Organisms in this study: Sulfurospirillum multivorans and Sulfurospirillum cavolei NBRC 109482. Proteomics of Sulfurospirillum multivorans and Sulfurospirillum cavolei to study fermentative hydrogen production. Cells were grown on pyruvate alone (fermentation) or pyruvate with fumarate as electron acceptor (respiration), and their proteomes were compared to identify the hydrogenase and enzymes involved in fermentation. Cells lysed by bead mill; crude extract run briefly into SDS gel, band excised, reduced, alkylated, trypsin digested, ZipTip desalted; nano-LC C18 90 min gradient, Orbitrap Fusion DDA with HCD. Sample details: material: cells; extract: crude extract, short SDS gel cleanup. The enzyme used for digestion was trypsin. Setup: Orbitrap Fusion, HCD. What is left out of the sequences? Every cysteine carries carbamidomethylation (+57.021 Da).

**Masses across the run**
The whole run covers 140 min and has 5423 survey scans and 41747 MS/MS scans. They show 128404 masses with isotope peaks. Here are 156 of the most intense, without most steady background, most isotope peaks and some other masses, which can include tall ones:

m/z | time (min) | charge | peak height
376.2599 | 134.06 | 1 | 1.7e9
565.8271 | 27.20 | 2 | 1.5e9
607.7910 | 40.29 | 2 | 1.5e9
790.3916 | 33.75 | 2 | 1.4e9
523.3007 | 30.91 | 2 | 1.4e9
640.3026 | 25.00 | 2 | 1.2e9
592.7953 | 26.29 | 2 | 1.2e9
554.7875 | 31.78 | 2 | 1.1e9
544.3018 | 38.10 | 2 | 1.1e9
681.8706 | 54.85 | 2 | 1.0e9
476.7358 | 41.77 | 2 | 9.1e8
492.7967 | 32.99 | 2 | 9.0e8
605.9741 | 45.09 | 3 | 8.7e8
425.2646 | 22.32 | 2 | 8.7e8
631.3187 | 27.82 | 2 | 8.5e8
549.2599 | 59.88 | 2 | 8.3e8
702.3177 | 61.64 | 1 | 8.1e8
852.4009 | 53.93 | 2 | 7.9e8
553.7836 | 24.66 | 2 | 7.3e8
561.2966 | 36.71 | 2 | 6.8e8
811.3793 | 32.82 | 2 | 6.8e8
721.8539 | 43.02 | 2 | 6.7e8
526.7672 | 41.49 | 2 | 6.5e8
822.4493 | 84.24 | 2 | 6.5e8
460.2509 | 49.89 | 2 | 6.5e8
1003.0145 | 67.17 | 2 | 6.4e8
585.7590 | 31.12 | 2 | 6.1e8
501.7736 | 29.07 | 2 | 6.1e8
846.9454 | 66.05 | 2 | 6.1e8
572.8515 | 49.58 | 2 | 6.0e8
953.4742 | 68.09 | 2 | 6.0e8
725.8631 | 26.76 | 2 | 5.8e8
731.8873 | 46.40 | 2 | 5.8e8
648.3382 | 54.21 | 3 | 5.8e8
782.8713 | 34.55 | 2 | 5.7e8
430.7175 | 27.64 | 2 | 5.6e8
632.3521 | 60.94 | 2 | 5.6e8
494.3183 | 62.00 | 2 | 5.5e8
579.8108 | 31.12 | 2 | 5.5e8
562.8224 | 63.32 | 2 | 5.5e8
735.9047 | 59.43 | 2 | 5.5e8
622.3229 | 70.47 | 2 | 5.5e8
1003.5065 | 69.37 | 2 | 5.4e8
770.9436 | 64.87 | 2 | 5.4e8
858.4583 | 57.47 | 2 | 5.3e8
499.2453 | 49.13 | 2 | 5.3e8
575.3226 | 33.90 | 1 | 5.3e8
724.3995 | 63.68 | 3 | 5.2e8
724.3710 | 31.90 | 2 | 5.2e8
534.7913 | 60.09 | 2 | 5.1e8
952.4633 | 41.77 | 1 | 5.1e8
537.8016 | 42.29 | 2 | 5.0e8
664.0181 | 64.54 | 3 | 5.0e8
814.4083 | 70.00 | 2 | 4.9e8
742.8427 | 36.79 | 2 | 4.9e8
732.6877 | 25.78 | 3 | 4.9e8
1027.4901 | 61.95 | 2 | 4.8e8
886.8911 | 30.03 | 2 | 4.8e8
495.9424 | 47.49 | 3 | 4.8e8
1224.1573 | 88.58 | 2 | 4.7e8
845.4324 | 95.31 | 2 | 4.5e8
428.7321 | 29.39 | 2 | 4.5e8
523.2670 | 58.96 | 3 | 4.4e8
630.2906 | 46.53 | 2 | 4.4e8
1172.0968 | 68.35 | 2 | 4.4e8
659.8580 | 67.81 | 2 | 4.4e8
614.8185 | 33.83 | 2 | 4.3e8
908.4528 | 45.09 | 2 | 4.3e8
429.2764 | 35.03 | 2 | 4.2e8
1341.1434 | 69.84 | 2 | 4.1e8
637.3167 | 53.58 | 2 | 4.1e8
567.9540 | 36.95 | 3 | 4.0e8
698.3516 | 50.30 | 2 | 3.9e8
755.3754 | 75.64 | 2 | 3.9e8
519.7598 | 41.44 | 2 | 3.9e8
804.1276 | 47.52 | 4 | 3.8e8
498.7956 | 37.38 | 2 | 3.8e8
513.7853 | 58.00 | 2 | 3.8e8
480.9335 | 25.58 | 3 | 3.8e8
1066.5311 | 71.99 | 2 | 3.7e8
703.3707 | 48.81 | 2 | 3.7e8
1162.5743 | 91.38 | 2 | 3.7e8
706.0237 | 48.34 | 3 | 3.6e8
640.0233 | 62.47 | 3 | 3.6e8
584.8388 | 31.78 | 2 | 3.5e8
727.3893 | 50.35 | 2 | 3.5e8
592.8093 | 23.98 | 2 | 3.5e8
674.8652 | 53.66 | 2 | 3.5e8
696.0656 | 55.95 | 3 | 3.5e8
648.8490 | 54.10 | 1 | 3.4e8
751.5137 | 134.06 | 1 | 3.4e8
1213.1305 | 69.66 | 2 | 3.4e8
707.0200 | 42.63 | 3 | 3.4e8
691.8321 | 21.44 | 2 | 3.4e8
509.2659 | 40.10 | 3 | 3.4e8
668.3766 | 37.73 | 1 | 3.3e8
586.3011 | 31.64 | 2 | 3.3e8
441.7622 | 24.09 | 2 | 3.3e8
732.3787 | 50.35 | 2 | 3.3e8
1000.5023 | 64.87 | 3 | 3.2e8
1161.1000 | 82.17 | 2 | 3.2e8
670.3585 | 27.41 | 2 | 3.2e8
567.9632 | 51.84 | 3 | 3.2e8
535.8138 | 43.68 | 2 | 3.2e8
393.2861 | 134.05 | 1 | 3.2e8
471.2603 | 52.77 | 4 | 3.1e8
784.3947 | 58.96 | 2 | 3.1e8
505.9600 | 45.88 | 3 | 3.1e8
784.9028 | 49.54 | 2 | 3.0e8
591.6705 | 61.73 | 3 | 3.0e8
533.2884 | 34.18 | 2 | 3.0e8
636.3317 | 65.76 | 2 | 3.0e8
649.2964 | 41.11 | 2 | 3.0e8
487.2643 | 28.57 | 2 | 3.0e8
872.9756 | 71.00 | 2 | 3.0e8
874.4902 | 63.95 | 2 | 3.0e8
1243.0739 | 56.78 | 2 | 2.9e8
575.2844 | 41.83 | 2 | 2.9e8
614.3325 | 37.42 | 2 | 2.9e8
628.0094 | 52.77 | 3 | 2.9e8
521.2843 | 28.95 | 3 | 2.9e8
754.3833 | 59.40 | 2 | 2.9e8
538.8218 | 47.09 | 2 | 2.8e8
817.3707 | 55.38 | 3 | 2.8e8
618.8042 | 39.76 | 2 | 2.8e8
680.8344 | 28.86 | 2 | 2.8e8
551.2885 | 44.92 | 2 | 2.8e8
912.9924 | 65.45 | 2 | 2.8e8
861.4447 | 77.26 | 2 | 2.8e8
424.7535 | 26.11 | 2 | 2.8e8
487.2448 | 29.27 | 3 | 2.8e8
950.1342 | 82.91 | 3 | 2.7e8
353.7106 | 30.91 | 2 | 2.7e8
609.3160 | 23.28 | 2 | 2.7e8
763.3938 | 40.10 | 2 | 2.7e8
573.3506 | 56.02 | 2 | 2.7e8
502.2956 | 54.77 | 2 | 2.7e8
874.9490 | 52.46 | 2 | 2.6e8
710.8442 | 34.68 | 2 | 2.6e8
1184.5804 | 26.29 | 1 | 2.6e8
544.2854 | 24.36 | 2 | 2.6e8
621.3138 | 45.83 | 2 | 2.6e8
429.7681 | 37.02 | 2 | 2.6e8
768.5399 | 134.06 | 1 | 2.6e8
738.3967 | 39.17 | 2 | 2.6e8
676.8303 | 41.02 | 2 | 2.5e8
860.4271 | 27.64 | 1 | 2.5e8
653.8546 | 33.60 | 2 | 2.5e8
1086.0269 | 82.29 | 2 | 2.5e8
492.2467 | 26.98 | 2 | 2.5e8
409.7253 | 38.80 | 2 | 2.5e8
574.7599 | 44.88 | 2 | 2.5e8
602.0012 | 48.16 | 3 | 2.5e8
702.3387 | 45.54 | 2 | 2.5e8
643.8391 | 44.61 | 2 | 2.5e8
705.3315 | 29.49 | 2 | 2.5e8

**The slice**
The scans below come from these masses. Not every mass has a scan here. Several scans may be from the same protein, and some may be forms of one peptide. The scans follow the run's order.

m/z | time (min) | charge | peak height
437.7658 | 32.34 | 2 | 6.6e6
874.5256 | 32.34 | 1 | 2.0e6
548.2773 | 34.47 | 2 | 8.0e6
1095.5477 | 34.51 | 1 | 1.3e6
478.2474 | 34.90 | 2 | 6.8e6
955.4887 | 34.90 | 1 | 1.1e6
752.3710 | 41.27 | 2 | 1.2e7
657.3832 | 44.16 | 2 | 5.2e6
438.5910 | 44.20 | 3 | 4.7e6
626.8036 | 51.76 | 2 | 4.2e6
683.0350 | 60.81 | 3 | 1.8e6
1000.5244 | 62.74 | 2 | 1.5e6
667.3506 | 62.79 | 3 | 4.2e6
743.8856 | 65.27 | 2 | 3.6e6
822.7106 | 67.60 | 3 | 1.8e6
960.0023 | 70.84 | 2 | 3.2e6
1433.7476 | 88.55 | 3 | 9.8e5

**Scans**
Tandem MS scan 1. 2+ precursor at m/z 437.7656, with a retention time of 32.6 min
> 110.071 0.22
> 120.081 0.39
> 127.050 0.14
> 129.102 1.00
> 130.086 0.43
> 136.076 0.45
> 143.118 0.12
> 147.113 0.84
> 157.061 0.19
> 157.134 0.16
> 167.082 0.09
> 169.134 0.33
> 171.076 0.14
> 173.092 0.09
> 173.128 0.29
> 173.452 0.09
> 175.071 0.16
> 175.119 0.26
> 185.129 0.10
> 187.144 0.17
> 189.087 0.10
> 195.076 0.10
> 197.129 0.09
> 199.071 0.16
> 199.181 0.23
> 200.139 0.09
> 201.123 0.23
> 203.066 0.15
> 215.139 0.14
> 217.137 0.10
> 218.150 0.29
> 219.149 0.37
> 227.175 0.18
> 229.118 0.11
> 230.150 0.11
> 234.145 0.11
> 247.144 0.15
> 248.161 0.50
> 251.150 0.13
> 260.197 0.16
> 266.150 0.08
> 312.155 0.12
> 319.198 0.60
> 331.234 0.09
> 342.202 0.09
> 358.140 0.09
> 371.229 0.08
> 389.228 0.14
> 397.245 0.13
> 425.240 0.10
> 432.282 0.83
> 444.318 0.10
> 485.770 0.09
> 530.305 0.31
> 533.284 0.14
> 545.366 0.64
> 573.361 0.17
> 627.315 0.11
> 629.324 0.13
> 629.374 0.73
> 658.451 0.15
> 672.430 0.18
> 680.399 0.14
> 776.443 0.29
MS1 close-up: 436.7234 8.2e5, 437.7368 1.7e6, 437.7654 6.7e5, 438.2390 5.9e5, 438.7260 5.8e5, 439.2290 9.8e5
Top candidate: ESIILATK (confidence 0.99)
Matched peaks:
> 110.071 0.22 [?]
> 120.081 0.39 [?]
> 127.050 0.14 [?]
> 129.102 1.00 [y1-18]
> 130.086 0.43 [y1-17]
> 136.076 0.45 [?]
> 143.118 0.12 [?]
> 147.113 0.84 [y1]
> 157.061 0.19 [?]
> 157.134 0.16 [?]
> 167.082 0.09 [?]
> 169.134 0.33 [?]
> 171.076 0.14 [?]
> 173.092 0.09 [?]
> 173.128 0.29 [?]
> 173.452 0.09 [?]
> 175.071 0.16 [?]
> 175.119 0.26 [?]
> 185.129 0.10 [?]
> 187.144 0.17 [?]
> 189.087 0.10 [a2]
> 195.076 0.10 [?]
> 197.129 0.09 [?]
> 199.071 0.16 [b2-18]
> 199.181 0.23 [?]
> 200.139 0.09 [?]
> 201.123 0.23 [?]
> 203.066 0.15 [?]
> 215.139 0.14 [?]
> 217.137 0.10 [?]
> 218.150 0.29 [?]
> 219.149 0.37 [?]
> 227.175 0.18 [?]
> 229.118 0.11 [?]
> 230.150 0.11 [y2-18]
> 234.145 0.11 [?]
> 247.144 0.15 [?]
> 248.161 0.50 [y2]
> 251.150 0.13 [?]
> 260.197 0.16 [?]
> 266.150 0.08 [?]
> 312.155 0.12 [b3-18]
> 319.198 0.60 [y3]
> 331.234 0.09 [?]
> 342.202 0.09 [?]
> 358.140 0.09 [?]
> 371.229 0.08 [?]
> 389.228 0.14 [?]
> 397.245 0.13 [?]
> 425.240 0.10 [b4-18]
> 432.282 0.83 [y4]
> 444.318 0.10 [?]
> 485.770 0.09 [?]
> 530.305 0.31 [?]
> 533.284 0.14 [?]
> 545.366 0.64 [y5]
> 573.361 0.17 [?]
> 627.315 0.11 [?]
> 629.324 0.13 [?]
> 629.374 0.73 [?]
> 658.451 0.15 [y6]
> 672.430 0.18 [?]
> 680.399 0.14 [?]
> 776.443 0.29 [?]

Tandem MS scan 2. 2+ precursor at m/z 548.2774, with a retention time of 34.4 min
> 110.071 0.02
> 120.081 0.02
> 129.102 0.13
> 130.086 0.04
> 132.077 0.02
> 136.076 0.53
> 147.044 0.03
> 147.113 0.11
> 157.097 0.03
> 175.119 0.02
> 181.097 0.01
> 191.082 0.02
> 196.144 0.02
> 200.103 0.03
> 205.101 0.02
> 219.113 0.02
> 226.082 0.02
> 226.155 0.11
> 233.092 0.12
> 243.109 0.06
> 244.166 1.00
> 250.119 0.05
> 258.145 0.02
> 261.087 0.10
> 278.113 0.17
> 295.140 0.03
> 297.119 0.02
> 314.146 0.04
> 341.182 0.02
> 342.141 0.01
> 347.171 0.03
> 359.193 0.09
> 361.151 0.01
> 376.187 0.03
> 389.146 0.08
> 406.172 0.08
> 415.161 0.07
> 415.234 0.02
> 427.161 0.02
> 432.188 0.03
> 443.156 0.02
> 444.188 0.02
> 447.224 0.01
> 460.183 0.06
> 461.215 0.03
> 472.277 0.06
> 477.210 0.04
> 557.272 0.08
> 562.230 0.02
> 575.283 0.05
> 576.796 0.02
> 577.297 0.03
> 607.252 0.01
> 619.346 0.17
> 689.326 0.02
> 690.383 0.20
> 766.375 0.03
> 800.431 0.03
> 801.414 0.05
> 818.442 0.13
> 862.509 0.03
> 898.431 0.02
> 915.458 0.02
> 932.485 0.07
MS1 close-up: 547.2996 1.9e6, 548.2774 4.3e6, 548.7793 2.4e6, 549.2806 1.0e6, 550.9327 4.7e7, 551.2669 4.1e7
Top candidate: YNQAFIDPK (confidence 0.99)
Matched peaks:
> 110.071 0.02 [?]
> 120.081 0.02 [Imm-F]
> 129.102 0.13 [y1-18]
> 130.086 0.04 [y1-17]
> 132.077 0.02 [?]
> 136.076 0.53 [Imm-Y]
> 147.044 0.03 [?]
> 147.113 0.11 [y1]
> 157.097 0.03 [?]
> 175.119 0.02 [?]
> 181.097 0.01 [?]
> 191.082 0.02 [?]
> 196.144 0.02 [?]
> 200.103 0.03 [QA internal]
> 205.101 0.02 [?]
> 219.113 0.02 [AF internal]
> 226.082 0.02 [?]
> 226.155 0.11 [y2-18]
> 233.092 0.12 [?]
> 243.109 0.06 [NQ internal]
> 244.166 1.00 [y2]
> 250.119 0.05 [a2]
> 258.145 0.02 [?]
> 261.087 0.10 [b2-17]
> 278.113 0.17 [b2]
> 295.140 0.03 [?]
> 297.119 0.02 [?]
> 314.146 0.04 [NQA internal]
> 341.182 0.02 [y3-18]
> 342.141 0.01 [?]
> 347.171 0.03 [QAF internal]
> 359.193 0.09 [y3]
> 361.151 0.01 [?]
> 376.187 0.03 [FID internal]
> 389.146 0.08 [b3-17]
> 406.172 0.08 [b3]
> 415.161 0.07 [?]
> 415.234 0.02 [?]
> 427.161 0.02 [?]
> 432.188 0.03 [?]
> 443.156 0.02 [?]
> 444.188 0.02 [?]
> 447.224 0.01 [AFID internal]
> 460.183 0.06 [b4-17]
> 461.215 0.03 [NQAF internal]
> 472.277 0.06 [y4]
> 477.210 0.04 [b4]
> 557.272 0.08 [?]
> 562.230 0.02 [?]
> 575.283 0.05 [?]
> 576.796 0.02 [?]
> 577.297 0.03 [?]
> 607.252 0.01 [b5-17]
> 619.346 0.17 [y5]
> 689.326 0.02 [?]
> 690.383 0.20 [y6]
> 766.375 0.03 [?]
> 800.431 0.03 [y7-18]
> 801.414 0.05 [y7-17]
> 818.442 0.13 [y7]
> 862.509 0.03 [?]
> 898.431 0.02 [?]
> 915.458 0.02 [y8-17]
> 932.485 0.07 [y8]

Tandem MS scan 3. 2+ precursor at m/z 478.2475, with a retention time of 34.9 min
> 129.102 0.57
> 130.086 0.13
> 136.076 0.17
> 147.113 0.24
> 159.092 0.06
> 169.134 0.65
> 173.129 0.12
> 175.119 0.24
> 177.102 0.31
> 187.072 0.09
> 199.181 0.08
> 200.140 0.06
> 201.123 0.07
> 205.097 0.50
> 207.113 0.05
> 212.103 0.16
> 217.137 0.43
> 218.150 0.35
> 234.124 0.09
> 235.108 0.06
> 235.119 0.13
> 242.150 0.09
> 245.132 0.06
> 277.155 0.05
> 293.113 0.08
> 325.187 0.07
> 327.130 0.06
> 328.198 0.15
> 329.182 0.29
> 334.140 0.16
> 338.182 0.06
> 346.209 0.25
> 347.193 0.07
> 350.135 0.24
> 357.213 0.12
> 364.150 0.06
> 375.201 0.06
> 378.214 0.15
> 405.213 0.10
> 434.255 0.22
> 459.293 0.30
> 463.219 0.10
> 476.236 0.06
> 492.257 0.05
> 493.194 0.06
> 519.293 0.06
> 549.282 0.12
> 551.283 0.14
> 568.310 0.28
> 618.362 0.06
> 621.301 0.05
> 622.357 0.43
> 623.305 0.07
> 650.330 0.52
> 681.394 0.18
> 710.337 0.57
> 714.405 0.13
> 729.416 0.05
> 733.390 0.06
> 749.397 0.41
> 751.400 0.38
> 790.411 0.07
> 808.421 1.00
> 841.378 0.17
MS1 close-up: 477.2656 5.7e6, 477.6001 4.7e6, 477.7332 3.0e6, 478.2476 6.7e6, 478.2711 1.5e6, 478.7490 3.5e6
Top candidate: FGEYLQAK (confidence 0.99)
Matched peaks:
> 129.102 0.57 [y1-18]
> 130.086 0.13 [y1-17]
> 136.076 0.17 [Imm-Y]
> 147.113 0.24 [y1]
> 159.092 0.06 [?]
> 169.134 0.65 [?]
> 173.129 0.12 [?]
> 175.119 0.24 [?]
> 177.102 0.31 [a2]
> 187.072 0.09 [?]
> 199.181 0.08 [?]
> 200.140 0.06 [y2-18]
> 201.123 0.07 [y2-17]
> 205.097 0.50 [b2]
> 207.113 0.05 [?]
> 212.103 0.16 [?]
> 217.137 0.43 [?]
> 218.150 0.35 [y2]
> 234.124 0.09 [?]
> 235.108 0.06 [?]
> 235.119 0.13 [?]
> 242.150 0.09 [?]
> 245.132 0.06 [?]
> 277.155 0.05 [?]
> 293.113 0.08 [?]
> 325.187 0.07 [?]
> 327.130 0.06 [?]
> 328.198 0.15 [y3-18]
> 329.182 0.29 [y3-17]
> 334.140 0.16 [b3]
> 338.182 0.06 [?]
> 346.209 0.25 [y3]
> 347.193 0.07 [?]
> 350.135 0.24 [GEY internal]
> 357.213 0.12 [?]
> 364.150 0.06 [?]
> 375.201 0.06 [?]
> 378.214 0.15 [?]
> 405.213 0.10 [YLQ internal]
> 434.255 0.22 [?]
> 459.293 0.30 [y4]
> 463.219 0.10 [GEYL internal]
> 476.236 0.06 [?]
> 492.257 0.05 [?]
> 493.194 0.06 [?]
> 519.293 0.06 [?]
> 549.282 0.12 [?]
> 551.283 0.14 [?]
> 568.310 0.28 [?]
> 618.362 0.06 [?]
> 621.301 0.05 [?]
> 622.357 0.43 [y5]
> 623.305 0.07 [?]
> 650.330 0.52 [?]
> 681.394 0.18 [?]
> 710.337 0.57 [?]
> 714.405 0.13 [?]
> 729.416 0.05 [?]
> 733.390 0.06 [y6-18]
> 749.397 0.41 [?]
> 751.400 0.38 [y6]
> 790.411 0.07 [y7-18]
> 808.421 1.00 [y7]
> 841.378 0.17 [?]
Likely also present: LMSFEEAK [z=2] - b2 245.132, y3 347.193, y4 476.236, y5 623.305, y6 710.337, y7 841.378

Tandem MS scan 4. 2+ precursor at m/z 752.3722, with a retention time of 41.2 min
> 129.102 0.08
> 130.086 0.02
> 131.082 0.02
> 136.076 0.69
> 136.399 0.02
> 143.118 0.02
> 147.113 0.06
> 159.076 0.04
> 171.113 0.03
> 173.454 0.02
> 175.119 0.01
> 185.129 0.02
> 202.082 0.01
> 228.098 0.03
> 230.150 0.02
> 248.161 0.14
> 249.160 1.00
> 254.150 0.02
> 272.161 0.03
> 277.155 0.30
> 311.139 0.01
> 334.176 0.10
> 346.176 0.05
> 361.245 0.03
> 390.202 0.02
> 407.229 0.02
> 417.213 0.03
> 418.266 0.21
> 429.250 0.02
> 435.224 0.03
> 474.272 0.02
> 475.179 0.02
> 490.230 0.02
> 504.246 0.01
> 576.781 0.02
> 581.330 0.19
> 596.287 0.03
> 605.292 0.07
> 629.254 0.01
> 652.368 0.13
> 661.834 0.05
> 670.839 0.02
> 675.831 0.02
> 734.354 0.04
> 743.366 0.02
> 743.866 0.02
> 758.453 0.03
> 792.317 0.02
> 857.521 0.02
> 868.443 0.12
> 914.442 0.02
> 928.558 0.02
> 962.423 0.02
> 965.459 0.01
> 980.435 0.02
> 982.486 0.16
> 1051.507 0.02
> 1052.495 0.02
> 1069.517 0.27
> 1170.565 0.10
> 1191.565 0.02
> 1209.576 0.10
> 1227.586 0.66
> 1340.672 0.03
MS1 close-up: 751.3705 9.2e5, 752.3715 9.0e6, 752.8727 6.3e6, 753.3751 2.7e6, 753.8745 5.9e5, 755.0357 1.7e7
Top candidate: YLGTSNDTAYGLTK (confidence 0.99)
Matched peaks:
> 129.102 0.08 [y1-18]
> 130.086 0.02 [y1-17]
> 131.082 0.02 [GT-28 internal]
> 136.076 0.69 [Imm-Y]
> 136.399 0.02 [?]
> 143.118 0.02 [LG-28 internal]
> 147.113 0.06 [y1]
> 159.076 0.04 [GT internal]
> 171.113 0.03 [LG internal]
> 173.454 0.02 [?]
> 175.119 0.01 [?]
> 185.129 0.02 [?]
> 202.082 0.01 [SN internal]
> 228.098 0.03 [?]
> 230.150 0.02 [y2-18]
> 248.161 0.14 [y2]
> 249.160 1.00 [a2]
> 254.150 0.02 [LGT-18 internal]
> 272.161 0.03 [LGT internal]
> 277.155 0.30 [b2]
> 311.139 0.01 [?]
> 334.176 0.10 [b3]
> 346.176 0.05 [?]
> 361.245 0.03 [y3]
> 390.202 0.02 [?]
> 407.229 0.02 [a4]
> 417.213 0.03 [b4-18]
> 418.266 0.21 [y4]
> 429.250 0.02 [?]
> 435.224 0.03 [b4]
> 474.272 0.02 [?]
> 475.179 0.02 [?]
> 490.230 0.02 [?]
> 504.246 0.01 [b5-18]
> 576.781 0.02 [y11-18^2]
> 581.330 0.19 [y5]
> 596.287 0.03 [?]
> 605.292 0.07 [y12-18^2]
> 629.254 0.01 [?]
> 652.368 0.13 [y6]
> 661.834 0.05 [y13-18^2]
> 670.839 0.02 [y13^2]
> 675.831 0.02 [?]
> 734.354 0.04 [?]
> 743.366 0.02 [prec-18^2]
> 743.866 0.02 [prec-18^2 13C]
> 758.453 0.03 [?]
> 792.317 0.02 [?]
> 857.521 0.02 [?]
> 868.443 0.12 [y8]
> 914.442 0.02 [?]
> 928.558 0.02 [?]
> 962.423 0.02 [?]
> 965.459 0.01 [y9-17]
> 980.435 0.02 [?]
> 982.486 0.16 [y9]
> 1051.507 0.02 [y10-18]
> 1052.495 0.02 [y10-17]
> 1069.517 0.27 [y10]
> 1170.565 0.10 [y11]
> 1191.565 0.02 [?]
> 1209.576 0.10 [y12-18]
> 1227.586 0.66 [y12]
> 1340.672 0.03 [y13]

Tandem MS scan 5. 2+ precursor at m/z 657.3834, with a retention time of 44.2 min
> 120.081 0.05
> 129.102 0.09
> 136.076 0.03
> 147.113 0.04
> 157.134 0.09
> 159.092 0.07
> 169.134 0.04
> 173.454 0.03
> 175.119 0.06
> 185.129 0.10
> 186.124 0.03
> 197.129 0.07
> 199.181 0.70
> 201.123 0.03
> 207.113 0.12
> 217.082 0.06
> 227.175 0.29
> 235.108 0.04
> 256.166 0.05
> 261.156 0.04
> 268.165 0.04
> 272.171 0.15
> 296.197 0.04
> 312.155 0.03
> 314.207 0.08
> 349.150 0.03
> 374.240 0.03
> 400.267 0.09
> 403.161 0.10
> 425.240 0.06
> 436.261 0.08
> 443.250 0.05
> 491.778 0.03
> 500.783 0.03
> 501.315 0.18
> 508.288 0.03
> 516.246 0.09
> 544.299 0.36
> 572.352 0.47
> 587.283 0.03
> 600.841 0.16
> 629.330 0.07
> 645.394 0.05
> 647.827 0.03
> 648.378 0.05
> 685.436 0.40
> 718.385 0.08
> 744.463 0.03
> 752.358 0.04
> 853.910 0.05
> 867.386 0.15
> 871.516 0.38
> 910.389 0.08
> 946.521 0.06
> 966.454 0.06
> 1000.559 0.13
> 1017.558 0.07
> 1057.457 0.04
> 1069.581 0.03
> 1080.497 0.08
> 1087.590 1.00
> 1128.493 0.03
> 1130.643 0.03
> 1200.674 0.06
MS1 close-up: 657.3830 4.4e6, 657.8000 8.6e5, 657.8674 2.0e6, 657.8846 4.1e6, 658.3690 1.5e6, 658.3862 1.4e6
Top candidate: IISEWLATKPR (confidence 0.99)
Matched peaks:
> 120.081 0.05 [?]
> 129.102 0.09 [?]
> 136.076 0.03 [?]
> 147.113 0.04 [?]
> 157.134 0.09 [LA-28 internal]
> 159.092 0.07 [Imm-W]
> 169.134 0.04 [?]
> 173.454 0.03 [?]
> 175.119 0.06 [y1]
> 185.129 0.10 [LA internal]
> 186.124 0.03 [?]
> 197.129 0.07 [?]
> 199.181 0.70 [a2]
> 201.123 0.03 [IS internal]
> 207.113 0.12 [?]
> 217.082 0.06 [SE internal]
> 227.175 0.29 [b2]
> 235.108 0.04 [?]
> 256.166 0.05 [?]
> 261.156 0.04 [?]
> 268.165 0.04 [?]
> 272.171 0.15 [y2]
> 296.197 0.04 [b3-18]
> 312.155 0.03 [?]
> 314.207 0.08 [b3]
> 349.150 0.03 [?]
> 374.240 0.03 [?]
> 400.267 0.09 [y3]
> 403.161 0.10 [SEW internal]
> 425.240 0.06 [b4-18]
> 436.261 0.08 [y7^2]
> 443.250 0.05 [b4]
> 491.778 0.03 [y8-18^2]
> 500.783 0.03 [y8^2]
> 501.315 0.18 [y4]
> 508.288 0.03 [?]
> 516.246 0.09 [ISEW internal]
> 544.299 0.36 [y9^2]
> 572.352 0.47 [y5]
> 587.283 0.03 [?]
> 600.841 0.16 [y10^2]
> 629.330 0.07 [b5]
> 645.394 0.05 [?]
> 647.827 0.03 [?]
> 648.378 0.05 [prec-18^2]
> 685.436 0.40 [y6]
> 718.385 0.08 [?]
> 744.463 0.03 [?]
> 752.358 0.04 [?]
> 853.910 0.05 [?]
> 867.386 0.15 [?]
> 871.516 0.38 [y7]
> 910.389 0.08 [?]
> 946.521 0.06 [?]
> 966.454 0.06 [?]
> 1000.559 0.13 [y8]
> 1017.558 0.07 [?]
> 1057.457 0.04 [?]
> 1069.581 0.03 [y9-18]
> 1080.497 0.08 [?]
> 1087.590 1.00 [y9]
> 1128.493 0.03 [?]
> 1130.643 0.03 [?]
> 1200.674 0.06 [y10]
Likely also present: SFNVDEDVYAR [z=2] - b2 235.108, b3 349.150, y4 508.288, y6 752.358, y7 867.386, y8 966.454, y9 1080.497

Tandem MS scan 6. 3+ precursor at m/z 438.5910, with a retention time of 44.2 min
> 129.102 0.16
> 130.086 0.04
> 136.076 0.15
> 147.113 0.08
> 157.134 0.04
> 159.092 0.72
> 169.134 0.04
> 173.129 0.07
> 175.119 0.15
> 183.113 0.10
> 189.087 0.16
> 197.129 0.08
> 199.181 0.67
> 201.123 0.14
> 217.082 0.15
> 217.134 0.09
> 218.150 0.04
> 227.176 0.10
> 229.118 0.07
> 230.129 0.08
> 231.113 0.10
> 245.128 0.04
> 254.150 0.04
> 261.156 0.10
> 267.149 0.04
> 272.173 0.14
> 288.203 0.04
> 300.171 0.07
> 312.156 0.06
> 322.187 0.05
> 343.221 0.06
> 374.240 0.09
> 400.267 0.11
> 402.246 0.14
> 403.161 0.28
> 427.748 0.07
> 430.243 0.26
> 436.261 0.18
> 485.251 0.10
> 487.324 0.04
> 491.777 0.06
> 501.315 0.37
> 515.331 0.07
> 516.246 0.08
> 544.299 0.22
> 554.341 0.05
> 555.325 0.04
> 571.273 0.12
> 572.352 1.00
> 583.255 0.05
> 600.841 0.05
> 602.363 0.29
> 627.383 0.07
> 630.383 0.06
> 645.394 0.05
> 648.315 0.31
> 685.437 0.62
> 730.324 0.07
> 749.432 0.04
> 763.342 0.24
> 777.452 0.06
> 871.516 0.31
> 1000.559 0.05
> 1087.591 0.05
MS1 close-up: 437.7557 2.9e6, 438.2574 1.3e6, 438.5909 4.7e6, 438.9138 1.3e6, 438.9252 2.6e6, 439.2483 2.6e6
Same neutral mass as scan 5, at another charge and at about the same time. The peaks in common include that scan's y5, y6, y7, y7^2, y8, y9, y9^2 and y10^2.
Top candidate: IISEWLATKPR (confidence 0.99)
Matched peaks:
> 129.102 0.16 [?]
> 130.086 0.04 [?]
> 136.076 0.15 [?]
> 147.113 0.08 [?]
> 157.134 0.04 [?]
> 159.092 0.72 [Imm-W]
> 169.134 0.04 [?]
> 173.129 0.07 [IS-28 internal]
> 175.119 0.15 [y1]
> 183.113 0.10 [IS-18 internal]
> 189.087 0.16 [SE-28 internal]
> 197.129 0.08 [?]
> 199.181 0.67 [a2]
> 201.123 0.14 [IS internal]
> 217.082 0.15 [SE internal]
> 217.134 0.09 [?]
> 218.150 0.04 [?]
> 227.176 0.10 [b2]
> 229.118 0.07 [?]
> 230.129 0.08 [?]
> 231.113 0.10 [?]
> 245.128 0.04 [?]
> 254.150 0.04 [?]
> 261.156 0.10 [?]
> 267.149 0.04 [?]
> 272.173 0.14 [y2]
> 288.203 0.04 [?]
> 300.171 0.07 [WL internal]
> 312.156 0.06 [?]
> 322.187 0.05 [?]
> 343.221 0.06 [y6^2]
> 374.240 0.09 [?]
> 400.267 0.11 [y3]
> 402.246 0.14 [?]
> 403.161 0.28 [SEW internal]
> 427.748 0.07 [y7-17^2]
> 430.243 0.26 [?]
> 436.261 0.18 [y7^2]
> 485.251 0.10 [?]
> 487.324 0.04 [?]
> 491.777 0.06 [y8-18^2]
> 501.315 0.37 [y4]
> 515.331 0.07 [?]
> 516.246 0.08 [ISEW internal]
> 544.299 0.22 [y9^2]
> 554.341 0.05 [y5-18]
> 555.325 0.04 [y5-17]
> 571.273 0.12 [?]
> 572.352 1.00 [y5]
> 583.255 0.05 [?]
> 600.841 0.05 [y10^2]
> 602.363 0.29 [?]
> 627.383 0.07 [?]
> 630.383 0.06 [?]
> 645.394 0.05 [?]
> 648.315 0.31 [?]
> 685.437 0.62 [y6]
> 730.324 0.07 [?]
> 749.432 0.04 [?]
> 763.342 0.24 [?]
> 777.452 0.06 [?]
> 871.516 0.31 [y7]
> 1000.559 0.05 [y8]
> 1087.591 0.05 [y9]
Likely also present: QFSLNLR [z=2] - y2 288.203, y3 402.246, y4 515.331, y5 602.363, y6 749.432

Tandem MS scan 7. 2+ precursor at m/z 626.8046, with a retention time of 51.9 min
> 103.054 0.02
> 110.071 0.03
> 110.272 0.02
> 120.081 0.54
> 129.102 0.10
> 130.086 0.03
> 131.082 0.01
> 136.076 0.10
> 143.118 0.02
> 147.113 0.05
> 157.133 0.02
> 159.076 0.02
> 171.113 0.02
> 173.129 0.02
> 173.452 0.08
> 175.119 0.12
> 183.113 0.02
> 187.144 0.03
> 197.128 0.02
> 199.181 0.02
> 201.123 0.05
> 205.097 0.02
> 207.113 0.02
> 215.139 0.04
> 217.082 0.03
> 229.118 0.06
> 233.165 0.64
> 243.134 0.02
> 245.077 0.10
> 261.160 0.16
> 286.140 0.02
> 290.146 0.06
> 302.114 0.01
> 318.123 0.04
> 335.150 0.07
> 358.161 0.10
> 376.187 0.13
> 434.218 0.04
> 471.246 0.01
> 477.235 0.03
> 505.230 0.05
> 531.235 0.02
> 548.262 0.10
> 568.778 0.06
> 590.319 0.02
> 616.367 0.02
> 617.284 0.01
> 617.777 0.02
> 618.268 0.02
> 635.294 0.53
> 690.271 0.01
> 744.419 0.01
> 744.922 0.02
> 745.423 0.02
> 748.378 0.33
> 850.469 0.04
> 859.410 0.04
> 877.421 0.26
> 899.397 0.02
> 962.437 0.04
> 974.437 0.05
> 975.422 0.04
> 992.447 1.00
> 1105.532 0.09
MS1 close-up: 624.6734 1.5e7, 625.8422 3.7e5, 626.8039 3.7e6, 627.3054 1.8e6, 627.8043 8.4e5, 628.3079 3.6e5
Top candidate: FLDELSNVCR (confidence 0.99)
Matched peaks:
> 103.054 0.02 [?]
> 110.071 0.03 [?]
> 110.272 0.02 [?]
> 120.081 0.54 [Imm-F]
> 129.102 0.10 [?]
> 130.086 0.03 [?]
> 131.082 0.01 [?]
> 136.076 0.10 [?]
> 143.118 0.02 [?]
> 147.113 0.05 [?]
> 157.133 0.02 [?]
> 159.076 0.02 [?]
> 171.113 0.02 [?]
> 173.129 0.02 [LS-28 internal]
> 173.452 0.08 [?]
> 175.119 0.12 [y1]
> 183.113 0.02 [LS-18 internal]
> 187.144 0.03 [?]
> 197.128 0.02 [?]
> 199.181 0.02 [?]
> 201.123 0.05 [LS internal]
> 205.097 0.02 [?]
> 207.113 0.02 [?]
> 215.139 0.04 [EL-28 internal]
> 217.082 0.03 [DE-28 internal]
> 229.118 0.06 [LD internal]
> 233.165 0.64 [a2]
> 243.134 0.02 [EL internal]
> 245.077 0.10 [DE internal]
> 261.160 0.16 [b2]
> 286.140 0.02 [?]
> 290.146 0.06 [?]
> 302.114 0.01 [?]
> 318.123 0.04 [y2-17]
> 335.150 0.07 [y2]
> 358.161 0.10 [LDE internal]
> 376.187 0.13 [b3]
> 434.218 0.04 [y3]
> 471.246 0.01 [LDEL internal]
> 477.235 0.03 [a4]
> 505.230 0.05 [b4]
> 531.235 0.02 [y4-17]
> 548.262 0.10 [y4]
> 568.778 0.06 [?]
> 590.319 0.02 [?]
> 616.367 0.02 [?]
> 617.284 0.01 [y5-18]
> 617.777 0.02 [?]
> 618.268 0.02 [y5-17]
> 635.294 0.53 [y5]
> 690.271 0.01 [?]
> 744.419 0.01 [?]
> 744.922 0.02 [?]
> 745.423 0.02 [?]
> 748.378 0.33 [y6]
> 850.469 0.04 [?]
> 859.410 0.04 [y7-18]
> 877.421 0.26 [y7]
> 899.397 0.02 [?]
> 962.437 0.04 [?]
> 974.437 0.05 [y8-18]
> 975.422 0.04 [y8-17]
> 992.447 1.00 [y8]
> 1105.532 0.09 [y9]

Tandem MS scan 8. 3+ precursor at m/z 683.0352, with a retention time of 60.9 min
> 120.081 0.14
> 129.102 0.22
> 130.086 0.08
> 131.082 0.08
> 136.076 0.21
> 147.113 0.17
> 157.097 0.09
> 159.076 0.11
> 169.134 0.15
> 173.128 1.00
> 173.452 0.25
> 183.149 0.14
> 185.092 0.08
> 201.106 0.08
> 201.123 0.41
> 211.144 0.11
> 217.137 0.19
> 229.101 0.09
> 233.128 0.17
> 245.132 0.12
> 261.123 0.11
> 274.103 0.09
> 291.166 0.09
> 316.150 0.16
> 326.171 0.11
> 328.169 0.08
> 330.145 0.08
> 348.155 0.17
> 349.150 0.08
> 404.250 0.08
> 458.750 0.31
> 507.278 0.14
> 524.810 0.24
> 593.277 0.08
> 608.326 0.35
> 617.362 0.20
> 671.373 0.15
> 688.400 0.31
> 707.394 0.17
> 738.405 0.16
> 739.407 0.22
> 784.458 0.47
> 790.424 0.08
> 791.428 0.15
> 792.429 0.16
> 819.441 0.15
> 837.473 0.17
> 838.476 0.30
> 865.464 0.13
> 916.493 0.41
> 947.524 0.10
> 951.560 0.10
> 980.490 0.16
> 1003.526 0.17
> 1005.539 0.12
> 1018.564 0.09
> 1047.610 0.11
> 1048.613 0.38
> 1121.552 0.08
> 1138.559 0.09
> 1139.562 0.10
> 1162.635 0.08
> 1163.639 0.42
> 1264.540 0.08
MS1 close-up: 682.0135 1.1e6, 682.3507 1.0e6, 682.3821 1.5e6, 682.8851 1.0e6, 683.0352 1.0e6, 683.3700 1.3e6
Top candidate: KENVSLLPYSPMAGGVLSGK (confidence 0.99)
Matched peaks:
> 120.081 0.14 [?]
> 129.102 0.22 [y1-18]
> 130.086 0.08 [y1-17]
> 131.082 0.08 [?]
> 136.076 0.21 [Imm-Y]
> 147.113 0.17 [y1]
> 157.097 0.09 [?]
> 159.076 0.11 [?]
> 169.134 0.15 [?]
> 173.128 1.00 [?]
> 173.452 0.25 [?]
> 183.149 0.14 [?]
> 185.092 0.08 [?]
> 201.106 0.08 [?]
> 201.123 0.41 [?]
> 211.144 0.11 [?]
> 217.137 0.19 [?]
> 229.101 0.09 [?]
> 233.128 0.17 [?]
> 245.132 0.12 [?]
> 261.123 0.11 [?]
> 274.103 0.09 [?]
> 291.166 0.09 [y3]
> 316.150 0.16 [?]
> 326.171 0.11 [?]
> 328.169 0.08 [?]
> 330.145 0.08 [PYS-18 internal]
> 348.155 0.17 [PYS internal]
> 349.150 0.08 [?]
> 404.250 0.08 [y4]
> 458.750 0.31 [y10^2]
> 507.278 0.14 [?]
> 524.810 0.24 [?]
> 593.277 0.08 [?]
> 608.326 0.35 [?]
> 617.362 0.20 [y7]
> 671.373 0.15 [b6]
> 688.400 0.31 [y8]
> 707.394 0.17 [?]
> 738.405 0.16 [?]
> 739.407 0.22 [?]
> 784.458 0.47 [b7]
> 790.424 0.08 [?]
> 791.428 0.15 [?]
> 792.429 0.16 [?]
> 819.441 0.15 [y9]
> 837.473 0.17 [?]
> 838.476 0.30 [?]
> 865.464 0.13 [?]
> 916.493 0.41 [y10]
> 947.524 0.10 [?]
> 951.560 0.10 [?]
> 980.490 0.16 [?]
> 1003.526 0.17 [y11]
> 1005.539 0.12 [?]
> 1018.564 0.09 [?]
> 1047.610 0.11 [?]
> 1048.613 0.38 [?]
> 1121.552 0.08 [?]
> 1138.559 0.09 [?]
> 1139.562 0.10 [?]
> 1162.635 0.08 [?]
> 1163.639 0.42 [?]
> 1264.540 0.08 [?]
Likely also present: LMANYISISADGTVTGTTTK [z=3] - b2 245.132, y5 507.278, b5 593.277, y6 608.326, y7 707.394, y9 865.464, y10 980.490, y12 1138.559

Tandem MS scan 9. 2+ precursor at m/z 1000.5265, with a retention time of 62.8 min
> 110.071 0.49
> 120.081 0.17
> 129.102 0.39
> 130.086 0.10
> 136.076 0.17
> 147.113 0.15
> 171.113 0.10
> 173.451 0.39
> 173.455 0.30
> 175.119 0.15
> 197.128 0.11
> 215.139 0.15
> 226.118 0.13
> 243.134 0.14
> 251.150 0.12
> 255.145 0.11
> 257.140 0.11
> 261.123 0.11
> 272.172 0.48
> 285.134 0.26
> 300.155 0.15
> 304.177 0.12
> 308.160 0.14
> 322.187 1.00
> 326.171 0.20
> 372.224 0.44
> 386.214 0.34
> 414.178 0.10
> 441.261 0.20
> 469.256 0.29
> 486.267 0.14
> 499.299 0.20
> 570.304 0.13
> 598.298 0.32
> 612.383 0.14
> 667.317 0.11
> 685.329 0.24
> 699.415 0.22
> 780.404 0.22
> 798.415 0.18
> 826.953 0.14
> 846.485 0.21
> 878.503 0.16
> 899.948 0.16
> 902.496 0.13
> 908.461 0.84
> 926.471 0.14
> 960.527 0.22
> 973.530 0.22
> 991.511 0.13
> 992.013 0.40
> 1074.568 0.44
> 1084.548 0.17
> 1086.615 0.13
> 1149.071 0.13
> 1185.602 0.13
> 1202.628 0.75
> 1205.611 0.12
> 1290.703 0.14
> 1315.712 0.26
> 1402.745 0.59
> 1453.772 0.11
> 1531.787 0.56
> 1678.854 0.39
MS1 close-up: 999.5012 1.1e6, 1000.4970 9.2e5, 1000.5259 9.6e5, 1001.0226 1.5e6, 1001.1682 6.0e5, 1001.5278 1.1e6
Top candidate: LAHFESIQNNFSLLNPR (confidence 0.99)
Matched peaks:
> 110.071 0.49 [Imm-H]
> 120.081 0.17 [Imm-F]
> 129.102 0.39 [?]
> 130.086 0.10 [?]
> 136.076 0.17 [?]
> 147.113 0.15 [?]
> 171.113 0.10 [?]
> 173.451 0.39 [?]
> 173.455 0.30 [?]
> 175.119 0.15 [y1]
> 197.128 0.11 [?]
> 215.139 0.15 [?]
> 226.118 0.13 [?]
> 243.134 0.14 [?]
> 251.150 0.12 [?]
> 255.145 0.11 [y2-17]
> 257.140 0.11 [HF-28 internal]
> 261.123 0.11 [?]
> 272.172 0.48 [y2]
> 285.134 0.26 [HF internal]
> 300.155 0.15 [?]
> 304.177 0.12 [b3-18]
> 308.160 0.14 [?]
> 322.187 1.00 [b3]
> 326.171 0.20 [?]
> 372.224 0.44 [?]
> 386.214 0.34 [y3]
> 414.178 0.10 [HFE internal]
> 441.261 0.20 [a4]
> 469.256 0.29 [b4]
> 486.267 0.14 [?]
> 499.299 0.20 [y4]
> 570.304 0.13 [a5]
> 598.298 0.32 [b5]
> 612.383 0.14 [y5]
> 667.317 0.11 [b6-18]
> 685.329 0.24 [b6]
> 699.415 0.22 [y6]
> 780.404 0.22 [b7-18]
> 798.415 0.18 [b7]
> 826.953 0.14 [?]
> 846.485 0.21 [y7]
> 878.503 0.16 [?]
> 899.948 0.16 [y15-17^2]
> 902.496 0.13 [?]
> 908.461 0.84 [y15^2]
> 926.471 0.14 [b8]
> 960.527 0.22 [y8]
> 973.530 0.22 [?]
> 991.511 0.13 [prec-18^2]
> 992.013 0.40 [prec-17^2]
> 1074.568 0.44 [y9]
> 1084.548 0.17 [?]
> 1086.615 0.13 [?]
> 1149.071 0.13 [?]
> 1185.602 0.13 [y10-17]
> 1202.628 0.75 [y10]
> 1205.611 0.12 [?]
> 1290.703 0.14 [?]
> 1315.712 0.26 [y11]
> 1402.745 0.59 [y12]
> 1453.772 0.11 [?]
> 1531.787 0.56 [y13]
> 1678.854 0.39 [y14]
Likely also present: VGSGSTTLEGEVDDAKYGFIATTTLNPQK [z=3] - y1 147.113, y3 372.224, y4 486.267, y8 902.496, y9 973.530, y10 1086.615, y12 1290.703, y13 1453.772

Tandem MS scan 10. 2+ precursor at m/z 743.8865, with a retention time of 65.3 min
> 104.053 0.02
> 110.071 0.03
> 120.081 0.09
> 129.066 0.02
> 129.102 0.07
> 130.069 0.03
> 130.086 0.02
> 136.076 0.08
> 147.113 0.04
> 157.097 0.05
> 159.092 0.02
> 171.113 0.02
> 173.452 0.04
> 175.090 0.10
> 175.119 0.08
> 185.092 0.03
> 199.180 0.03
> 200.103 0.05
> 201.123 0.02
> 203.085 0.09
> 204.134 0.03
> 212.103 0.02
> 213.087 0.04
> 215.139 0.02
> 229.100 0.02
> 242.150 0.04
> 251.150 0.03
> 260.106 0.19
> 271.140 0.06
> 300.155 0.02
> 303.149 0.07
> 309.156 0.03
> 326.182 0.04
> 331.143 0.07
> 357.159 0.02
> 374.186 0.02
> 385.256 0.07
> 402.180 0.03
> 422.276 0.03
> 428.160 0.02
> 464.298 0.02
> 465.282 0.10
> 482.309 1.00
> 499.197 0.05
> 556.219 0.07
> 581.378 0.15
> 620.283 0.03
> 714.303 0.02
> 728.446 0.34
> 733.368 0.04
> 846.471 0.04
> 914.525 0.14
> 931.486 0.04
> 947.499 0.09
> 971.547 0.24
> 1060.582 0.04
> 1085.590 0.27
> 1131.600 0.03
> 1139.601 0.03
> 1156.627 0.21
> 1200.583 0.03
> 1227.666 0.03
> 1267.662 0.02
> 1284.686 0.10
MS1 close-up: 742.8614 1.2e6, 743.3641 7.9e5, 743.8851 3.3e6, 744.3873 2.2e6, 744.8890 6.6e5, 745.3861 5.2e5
Top candidate: MAGAANGWFVPPIR (confidence 0.99)
Matched peaks:
> 104.053 0.02 [Imm-M]
> 110.071 0.03 [?]
> 120.081 0.09 [Imm-F]
> 129.066 0.02 [AG internal]
> 129.102 0.07 [?]
> 130.069 0.03 [?]
> 130.086 0.02 [?]
> 136.076 0.08 [?]
> 147.113 0.04 [?]
> 157.097 0.05 [?]
> 159.092 0.02 [Imm-W]
> 171.113 0.02 [?]
> 173.452 0.04 [?]
> 175.090 0.10 [a2]
> 175.119 0.08 [y1]
> 185.092 0.03 [?]
> 199.180 0.03 [?]
> 200.103 0.05 [AGA internal]
> 201.123 0.02 [?]
> 203.085 0.09 [b2]
> 204.134 0.03 [?]
> 212.103 0.02 [?]
> 213.087 0.04 [?]
> 215.139 0.02 [?]
> 229.100 0.02 [?]
> 242.150 0.04 [?]
> 251.150 0.03 [?]
> 260.106 0.19 [b3]
> 271.140 0.06 [AGAA internal]
> 300.155 0.02 [?]
> 303.149 0.07 [a4]
> 309.156 0.03 [?]
> 326.182 0.04 [?]
> 331.143 0.07 [b4]
> 357.159 0.02 [?]
> 374.186 0.02 [a5]
> 385.256 0.07 [y3]
> 402.180 0.03 [b5]
> 422.276 0.03 [?]
> 428.160 0.02 [?]
> 464.298 0.02 [y4-18]
> 465.282 0.10 [y4-17]
> 482.309 1.00 [y4]
> 499.197 0.05 [b6-17]
> 556.219 0.07 [b7-17]
> 581.378 0.15 [y5]
> 620.283 0.03 [?]
> 714.303 0.02 [?]
> 728.446 0.34 [y6]
> 733.368 0.04 [?]
> 846.471 0.04 [?]
> 914.525 0.14 [y7]
> 931.486 0.04 [?]
> 947.499 0.09 [?]
> 971.547 0.24 [y8]
> 1060.582 0.04 [?]
> 1085.590 0.27 [y9]
> 1131.600 0.03 [?]
> 1139.601 0.03 [y10-17]
> 1156.627 0.21 [y10]
> 1200.583 0.03 [?]
> 1227.666 0.03 [y11]
> 1267.662 0.02 [y12-17]
> 1284.686 0.10 [y12]
Likely also present: GELQITILAENMR [z=2] - b3 300.155, y5 620.283, y6 733.368, y8 947.499, y9 1060.582

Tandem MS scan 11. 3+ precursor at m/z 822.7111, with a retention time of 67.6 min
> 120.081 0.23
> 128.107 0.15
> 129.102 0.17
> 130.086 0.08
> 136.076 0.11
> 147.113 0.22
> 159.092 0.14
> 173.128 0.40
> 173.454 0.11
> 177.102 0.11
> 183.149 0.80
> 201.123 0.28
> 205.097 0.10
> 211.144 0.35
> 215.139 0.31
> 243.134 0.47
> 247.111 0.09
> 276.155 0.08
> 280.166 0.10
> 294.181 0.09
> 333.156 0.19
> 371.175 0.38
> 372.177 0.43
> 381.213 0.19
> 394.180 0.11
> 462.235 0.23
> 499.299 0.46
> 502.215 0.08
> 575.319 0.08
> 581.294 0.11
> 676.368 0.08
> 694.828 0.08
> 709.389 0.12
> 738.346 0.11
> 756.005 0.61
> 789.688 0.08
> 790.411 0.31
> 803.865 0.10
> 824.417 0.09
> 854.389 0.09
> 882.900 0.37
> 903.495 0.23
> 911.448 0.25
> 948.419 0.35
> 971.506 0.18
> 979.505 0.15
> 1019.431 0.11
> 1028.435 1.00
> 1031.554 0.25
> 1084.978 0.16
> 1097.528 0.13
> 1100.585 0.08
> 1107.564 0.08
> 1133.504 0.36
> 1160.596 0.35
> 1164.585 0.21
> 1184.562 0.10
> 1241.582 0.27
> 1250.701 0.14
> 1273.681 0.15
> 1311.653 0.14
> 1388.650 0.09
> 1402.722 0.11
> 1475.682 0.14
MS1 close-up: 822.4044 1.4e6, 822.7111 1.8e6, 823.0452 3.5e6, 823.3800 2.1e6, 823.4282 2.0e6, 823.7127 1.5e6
Top candidate: VTPICMGTMSFGSWSDKAESFK (confidence 0.99)
Matched peaks:
> 120.081 0.23 [Imm-F]
> 128.107 0.15 [?]
> 129.102 0.17 [y1-18]
> 130.086 0.08 [y1-17]
> 136.076 0.11 [?]
> 147.113 0.22 [y1]
> 159.092 0.14 [Imm-W]
> 173.128 0.40 [a2]
> 173.454 0.11 [?]
> 177.102 0.11 [?]
> 183.149 0.80 [PI-28 internal]
> 201.123 0.28 [b2]
> 205.097 0.10 [?]
> 211.144 0.35 [PI internal]
> 215.139 0.31 [?]
> 243.134 0.47 [?]
> 247.111 0.09 [?]
> 276.155 0.08 [?]
> 280.166 0.10 [b3-18]
> 294.181 0.09 [y2]
> 333.156 0.19 [?]
> 371.175 0.38 [PIC internal]
> 372.177 0.43 [?]
> 381.213 0.19 [y3]
> 394.180 0.11 [?]
> 462.235 0.23 [?]
> 499.299 0.46 [?]
> 502.215 0.08 [PICM internal]
> 575.319 0.08 [?]
> 581.294 0.11 [y5]
> 676.368 0.08 [?]
> 694.828 0.08 [y12^2]
> 709.389 0.12 [y6]
> 738.346 0.11 [y13^2]
> 756.005 0.61 [y20^3]
> 789.688 0.08 [y21^3]
> 790.411 0.31 [?]
> 803.865 0.10 [y14^2]
> 824.417 0.09 [y7]
> 854.389 0.09 [y15^2]
> 882.900 0.37 [y16^2]
> 903.495 0.23 [?]
> 911.448 0.25 [y8]
> 948.419 0.35 [y17^2]
> 971.506 0.18 [?]
> 979.505 0.15 [?]
> 1019.431 0.11 [y18-18^2]
> 1028.435 1.00 [y18^2]
> 1031.554 0.25 [?]
> 1084.978 0.16 [y19^2]
> 1097.528 0.13 [y9]
> 1100.585 0.08 [?]
> 1107.564 0.08 [?]
> 1133.504 0.36 [y20^2]
> 1160.596 0.35 [?]
> 1164.585 0.21 [?]
> 1184.562 0.10 [y10]
> 1241.582 0.27 [y11]
> 1250.701 0.14 [?]
> 1273.681 0.15 [?]
> 1311.653 0.14 [?]
> 1388.650 0.09 [y12]
> 1402.722 0.11 [?]
> 1475.682 0.14 [y13]
Likely also present: GFQFGGAGYM[Oxidation]IPNIR [z=2] - b2 205.097, b3 333.156, y4 499.299, y8 979.505, y10 1107.564, y11 1164.585, y12 1311.653

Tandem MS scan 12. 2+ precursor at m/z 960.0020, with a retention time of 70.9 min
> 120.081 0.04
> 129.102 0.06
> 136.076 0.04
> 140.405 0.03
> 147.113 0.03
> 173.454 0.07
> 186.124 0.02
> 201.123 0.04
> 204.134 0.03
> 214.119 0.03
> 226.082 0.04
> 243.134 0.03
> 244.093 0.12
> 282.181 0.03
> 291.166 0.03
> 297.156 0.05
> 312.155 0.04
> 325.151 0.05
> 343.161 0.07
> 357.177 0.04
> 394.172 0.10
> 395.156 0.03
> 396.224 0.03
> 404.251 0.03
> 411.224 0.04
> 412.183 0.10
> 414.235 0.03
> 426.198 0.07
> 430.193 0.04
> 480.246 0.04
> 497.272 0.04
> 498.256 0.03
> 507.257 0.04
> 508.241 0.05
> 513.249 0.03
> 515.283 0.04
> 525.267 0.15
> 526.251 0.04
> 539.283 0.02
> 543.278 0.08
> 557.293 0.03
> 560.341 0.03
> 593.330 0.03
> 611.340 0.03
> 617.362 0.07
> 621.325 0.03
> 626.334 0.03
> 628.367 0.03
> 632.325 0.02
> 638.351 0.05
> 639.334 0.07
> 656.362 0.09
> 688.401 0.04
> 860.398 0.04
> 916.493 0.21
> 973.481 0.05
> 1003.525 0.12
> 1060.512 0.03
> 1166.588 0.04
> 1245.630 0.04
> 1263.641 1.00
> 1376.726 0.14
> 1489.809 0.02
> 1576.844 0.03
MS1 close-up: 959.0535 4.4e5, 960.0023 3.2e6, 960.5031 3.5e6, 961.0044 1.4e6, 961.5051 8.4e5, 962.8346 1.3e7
Against scan 8, the neutral mass is about 128.09 Da lighter. Recurring here: that scan's y1, y3, y4, y7 and y8. Moved by the same mass: scan 8's b6 to 543.278 (b5 here), b7 to 656.362 (b6 here).
Top candidate: ENVSLLPYSPMAGGVLSGK (confidence 0.99)
Matched peaks:
> 120.081 0.04 [?]
> 129.102 0.06 [y1-18]
> 136.076 0.04 [Imm-Y]
> 140.405 0.03 [?]
> 147.113 0.03 [y1]
> 173.454 0.07 [?]
> 186.124 0.02 [y2-18]
> 201.123 0.04 [SL internal]
> 204.134 0.03 [y2]
> 214.119 0.03 [NV internal]
> 226.082 0.04 [b2-18]
> 243.134 0.03 [?]
> 244.093 0.12 [b2]
> 282.181 0.03 [?]
> 291.166 0.03 [y3]
> 297.156 0.05 [?]
> 312.155 0.04 [?]
> 325.151 0.05 [b3-18]
> 343.161 0.07 [b3]
> 357.177 0.04 [?]
> 394.172 0.10 [?]
> 395.156 0.03 [?]
> 396.224 0.03 [?]
> 404.251 0.03 [y4]
> 411.224 0.04 [?]
> 412.183 0.10 [b4-18]
> 414.235 0.03 [NVSL internal]
> 426.198 0.07 [?]
> 430.193 0.04 [b4]
> 480.246 0.04 [?]
> 497.272 0.04 [?]
> 498.256 0.03 [?]
> 507.257 0.04 [?]
> 508.241 0.05 [?]
> 513.249 0.03 [PMAGGV internal]
> 515.283 0.04 [a5]
> 525.267 0.15 [b5-18]
> 526.251 0.04 [b5-17]
> 539.283 0.02 [?]
> 543.278 0.08 [b5]
> 557.293 0.03 [?]
> 560.341 0.03 [y6]
> 593.330 0.03 [?]
> 611.340 0.03 [?]
> 617.362 0.07 [y7]
> 621.325 0.03 [?]
> 626.334 0.03 [?]
> 628.367 0.03 [a6]
> 632.325 0.02 [y13^2]
> 638.351 0.05 [b6-18]
> 639.334 0.07 [b6-17]
> 656.362 0.09 [b6]
> 688.401 0.04 [y8]
> 860.398 0.04 [?]
> 916.493 0.21 [?]
> 973.481 0.05 [?]
> 1003.525 0.12 [?]
> 1060.512 0.03 [?]
> 1166.588 0.04 [y12]
> 1245.630 0.04 [y13-18]
> 1263.641 1.00 [y13]
> 1376.726 0.14 [y14]
> 1489.809 0.02 [y15]
> 1576.844 0.03 [y16]

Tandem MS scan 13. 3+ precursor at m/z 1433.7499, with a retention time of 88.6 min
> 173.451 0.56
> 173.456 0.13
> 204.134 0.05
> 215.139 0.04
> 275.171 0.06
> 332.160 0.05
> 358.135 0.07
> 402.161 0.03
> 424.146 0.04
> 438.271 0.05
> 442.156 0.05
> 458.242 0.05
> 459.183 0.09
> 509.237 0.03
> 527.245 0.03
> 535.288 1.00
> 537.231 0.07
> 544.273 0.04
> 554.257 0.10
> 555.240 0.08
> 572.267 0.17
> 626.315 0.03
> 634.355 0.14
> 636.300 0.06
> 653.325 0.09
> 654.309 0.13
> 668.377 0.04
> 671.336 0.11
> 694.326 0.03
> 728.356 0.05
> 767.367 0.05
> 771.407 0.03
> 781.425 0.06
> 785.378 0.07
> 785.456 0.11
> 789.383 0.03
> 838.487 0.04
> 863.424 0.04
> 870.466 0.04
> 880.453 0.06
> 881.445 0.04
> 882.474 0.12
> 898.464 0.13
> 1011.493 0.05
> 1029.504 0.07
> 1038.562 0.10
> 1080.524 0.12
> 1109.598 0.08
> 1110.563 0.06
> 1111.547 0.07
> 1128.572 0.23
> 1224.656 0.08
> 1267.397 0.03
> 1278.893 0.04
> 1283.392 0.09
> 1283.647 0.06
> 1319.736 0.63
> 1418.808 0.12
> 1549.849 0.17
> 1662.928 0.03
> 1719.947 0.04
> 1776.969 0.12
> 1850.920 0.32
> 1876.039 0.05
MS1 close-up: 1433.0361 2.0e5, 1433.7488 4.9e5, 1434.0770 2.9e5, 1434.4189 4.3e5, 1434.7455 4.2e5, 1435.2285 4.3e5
Top candidate: none found

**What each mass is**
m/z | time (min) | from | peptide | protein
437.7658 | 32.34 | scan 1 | ESIILATK | Aldo-keto reductase (A0AA86AL09)
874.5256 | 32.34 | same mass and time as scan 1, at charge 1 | ESIILATK | Aldo-keto reductase (A0AA86AL09)
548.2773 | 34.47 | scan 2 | YNQAFIDPK | Aldo-keto reductase (A0AA86AL09)
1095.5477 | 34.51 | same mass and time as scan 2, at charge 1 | YNQAFIDPK | Aldo-keto reductase (A0AA86AL09)
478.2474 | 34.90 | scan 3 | FGEYLQAK | Aldo-keto reductase (A0AA86AL09)
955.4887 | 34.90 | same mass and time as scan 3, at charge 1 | FGEYLQAK | Aldo-keto reductase (A0AA86AL09)
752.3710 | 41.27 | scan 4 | YLGTSNDTAYGLTK | Aldo-keto reductase (A0AA86AL09)
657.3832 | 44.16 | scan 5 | IISEWLATKPR | Aldo-keto reductase (A0AA86AL09)
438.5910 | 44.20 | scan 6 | IISEWLATKPR | Aldo-keto reductase (A0AA86AL09)
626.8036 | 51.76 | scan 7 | FLDELSNVCR | Aldo-keto reductase (A0AA86AL09)
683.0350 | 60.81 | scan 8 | KENVSLLPYSPMAGGVLSGK | Aldo-keto reductase (A0AA86AL09)
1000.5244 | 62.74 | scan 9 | LAHFESIQNNFSLLNPR | Aldo-keto reductase (A0AA86AL09)
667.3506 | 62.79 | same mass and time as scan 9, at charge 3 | LAHFESIQNNFSLLNPR | Aldo-keto reductase (A0AA86AL09)
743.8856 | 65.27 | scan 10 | MAGAANGWFVPPIR | Aldo-keto reductase (A0AA86AL09)
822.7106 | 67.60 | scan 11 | VTPICMGTMSFGSWSDKAESFK | Aldo-keto reductase (A0AA86AL09)
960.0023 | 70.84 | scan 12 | ENVSLLPYSPMAGGVLSGK | Aldo-keto reductase (A0AA86AL09)
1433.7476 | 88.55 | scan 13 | no label | -

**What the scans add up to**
- Scans 1, 2, 3, 4, 5, 6, 7, 8, 9, 10, 11 and 12: 11 peptides of Aldo-keto reductase (SMUL_0176, A0AA86AL09). These scans cover residues 13-34, 68-100, 159-172, 182-237 and 240-247 of its 339 residues.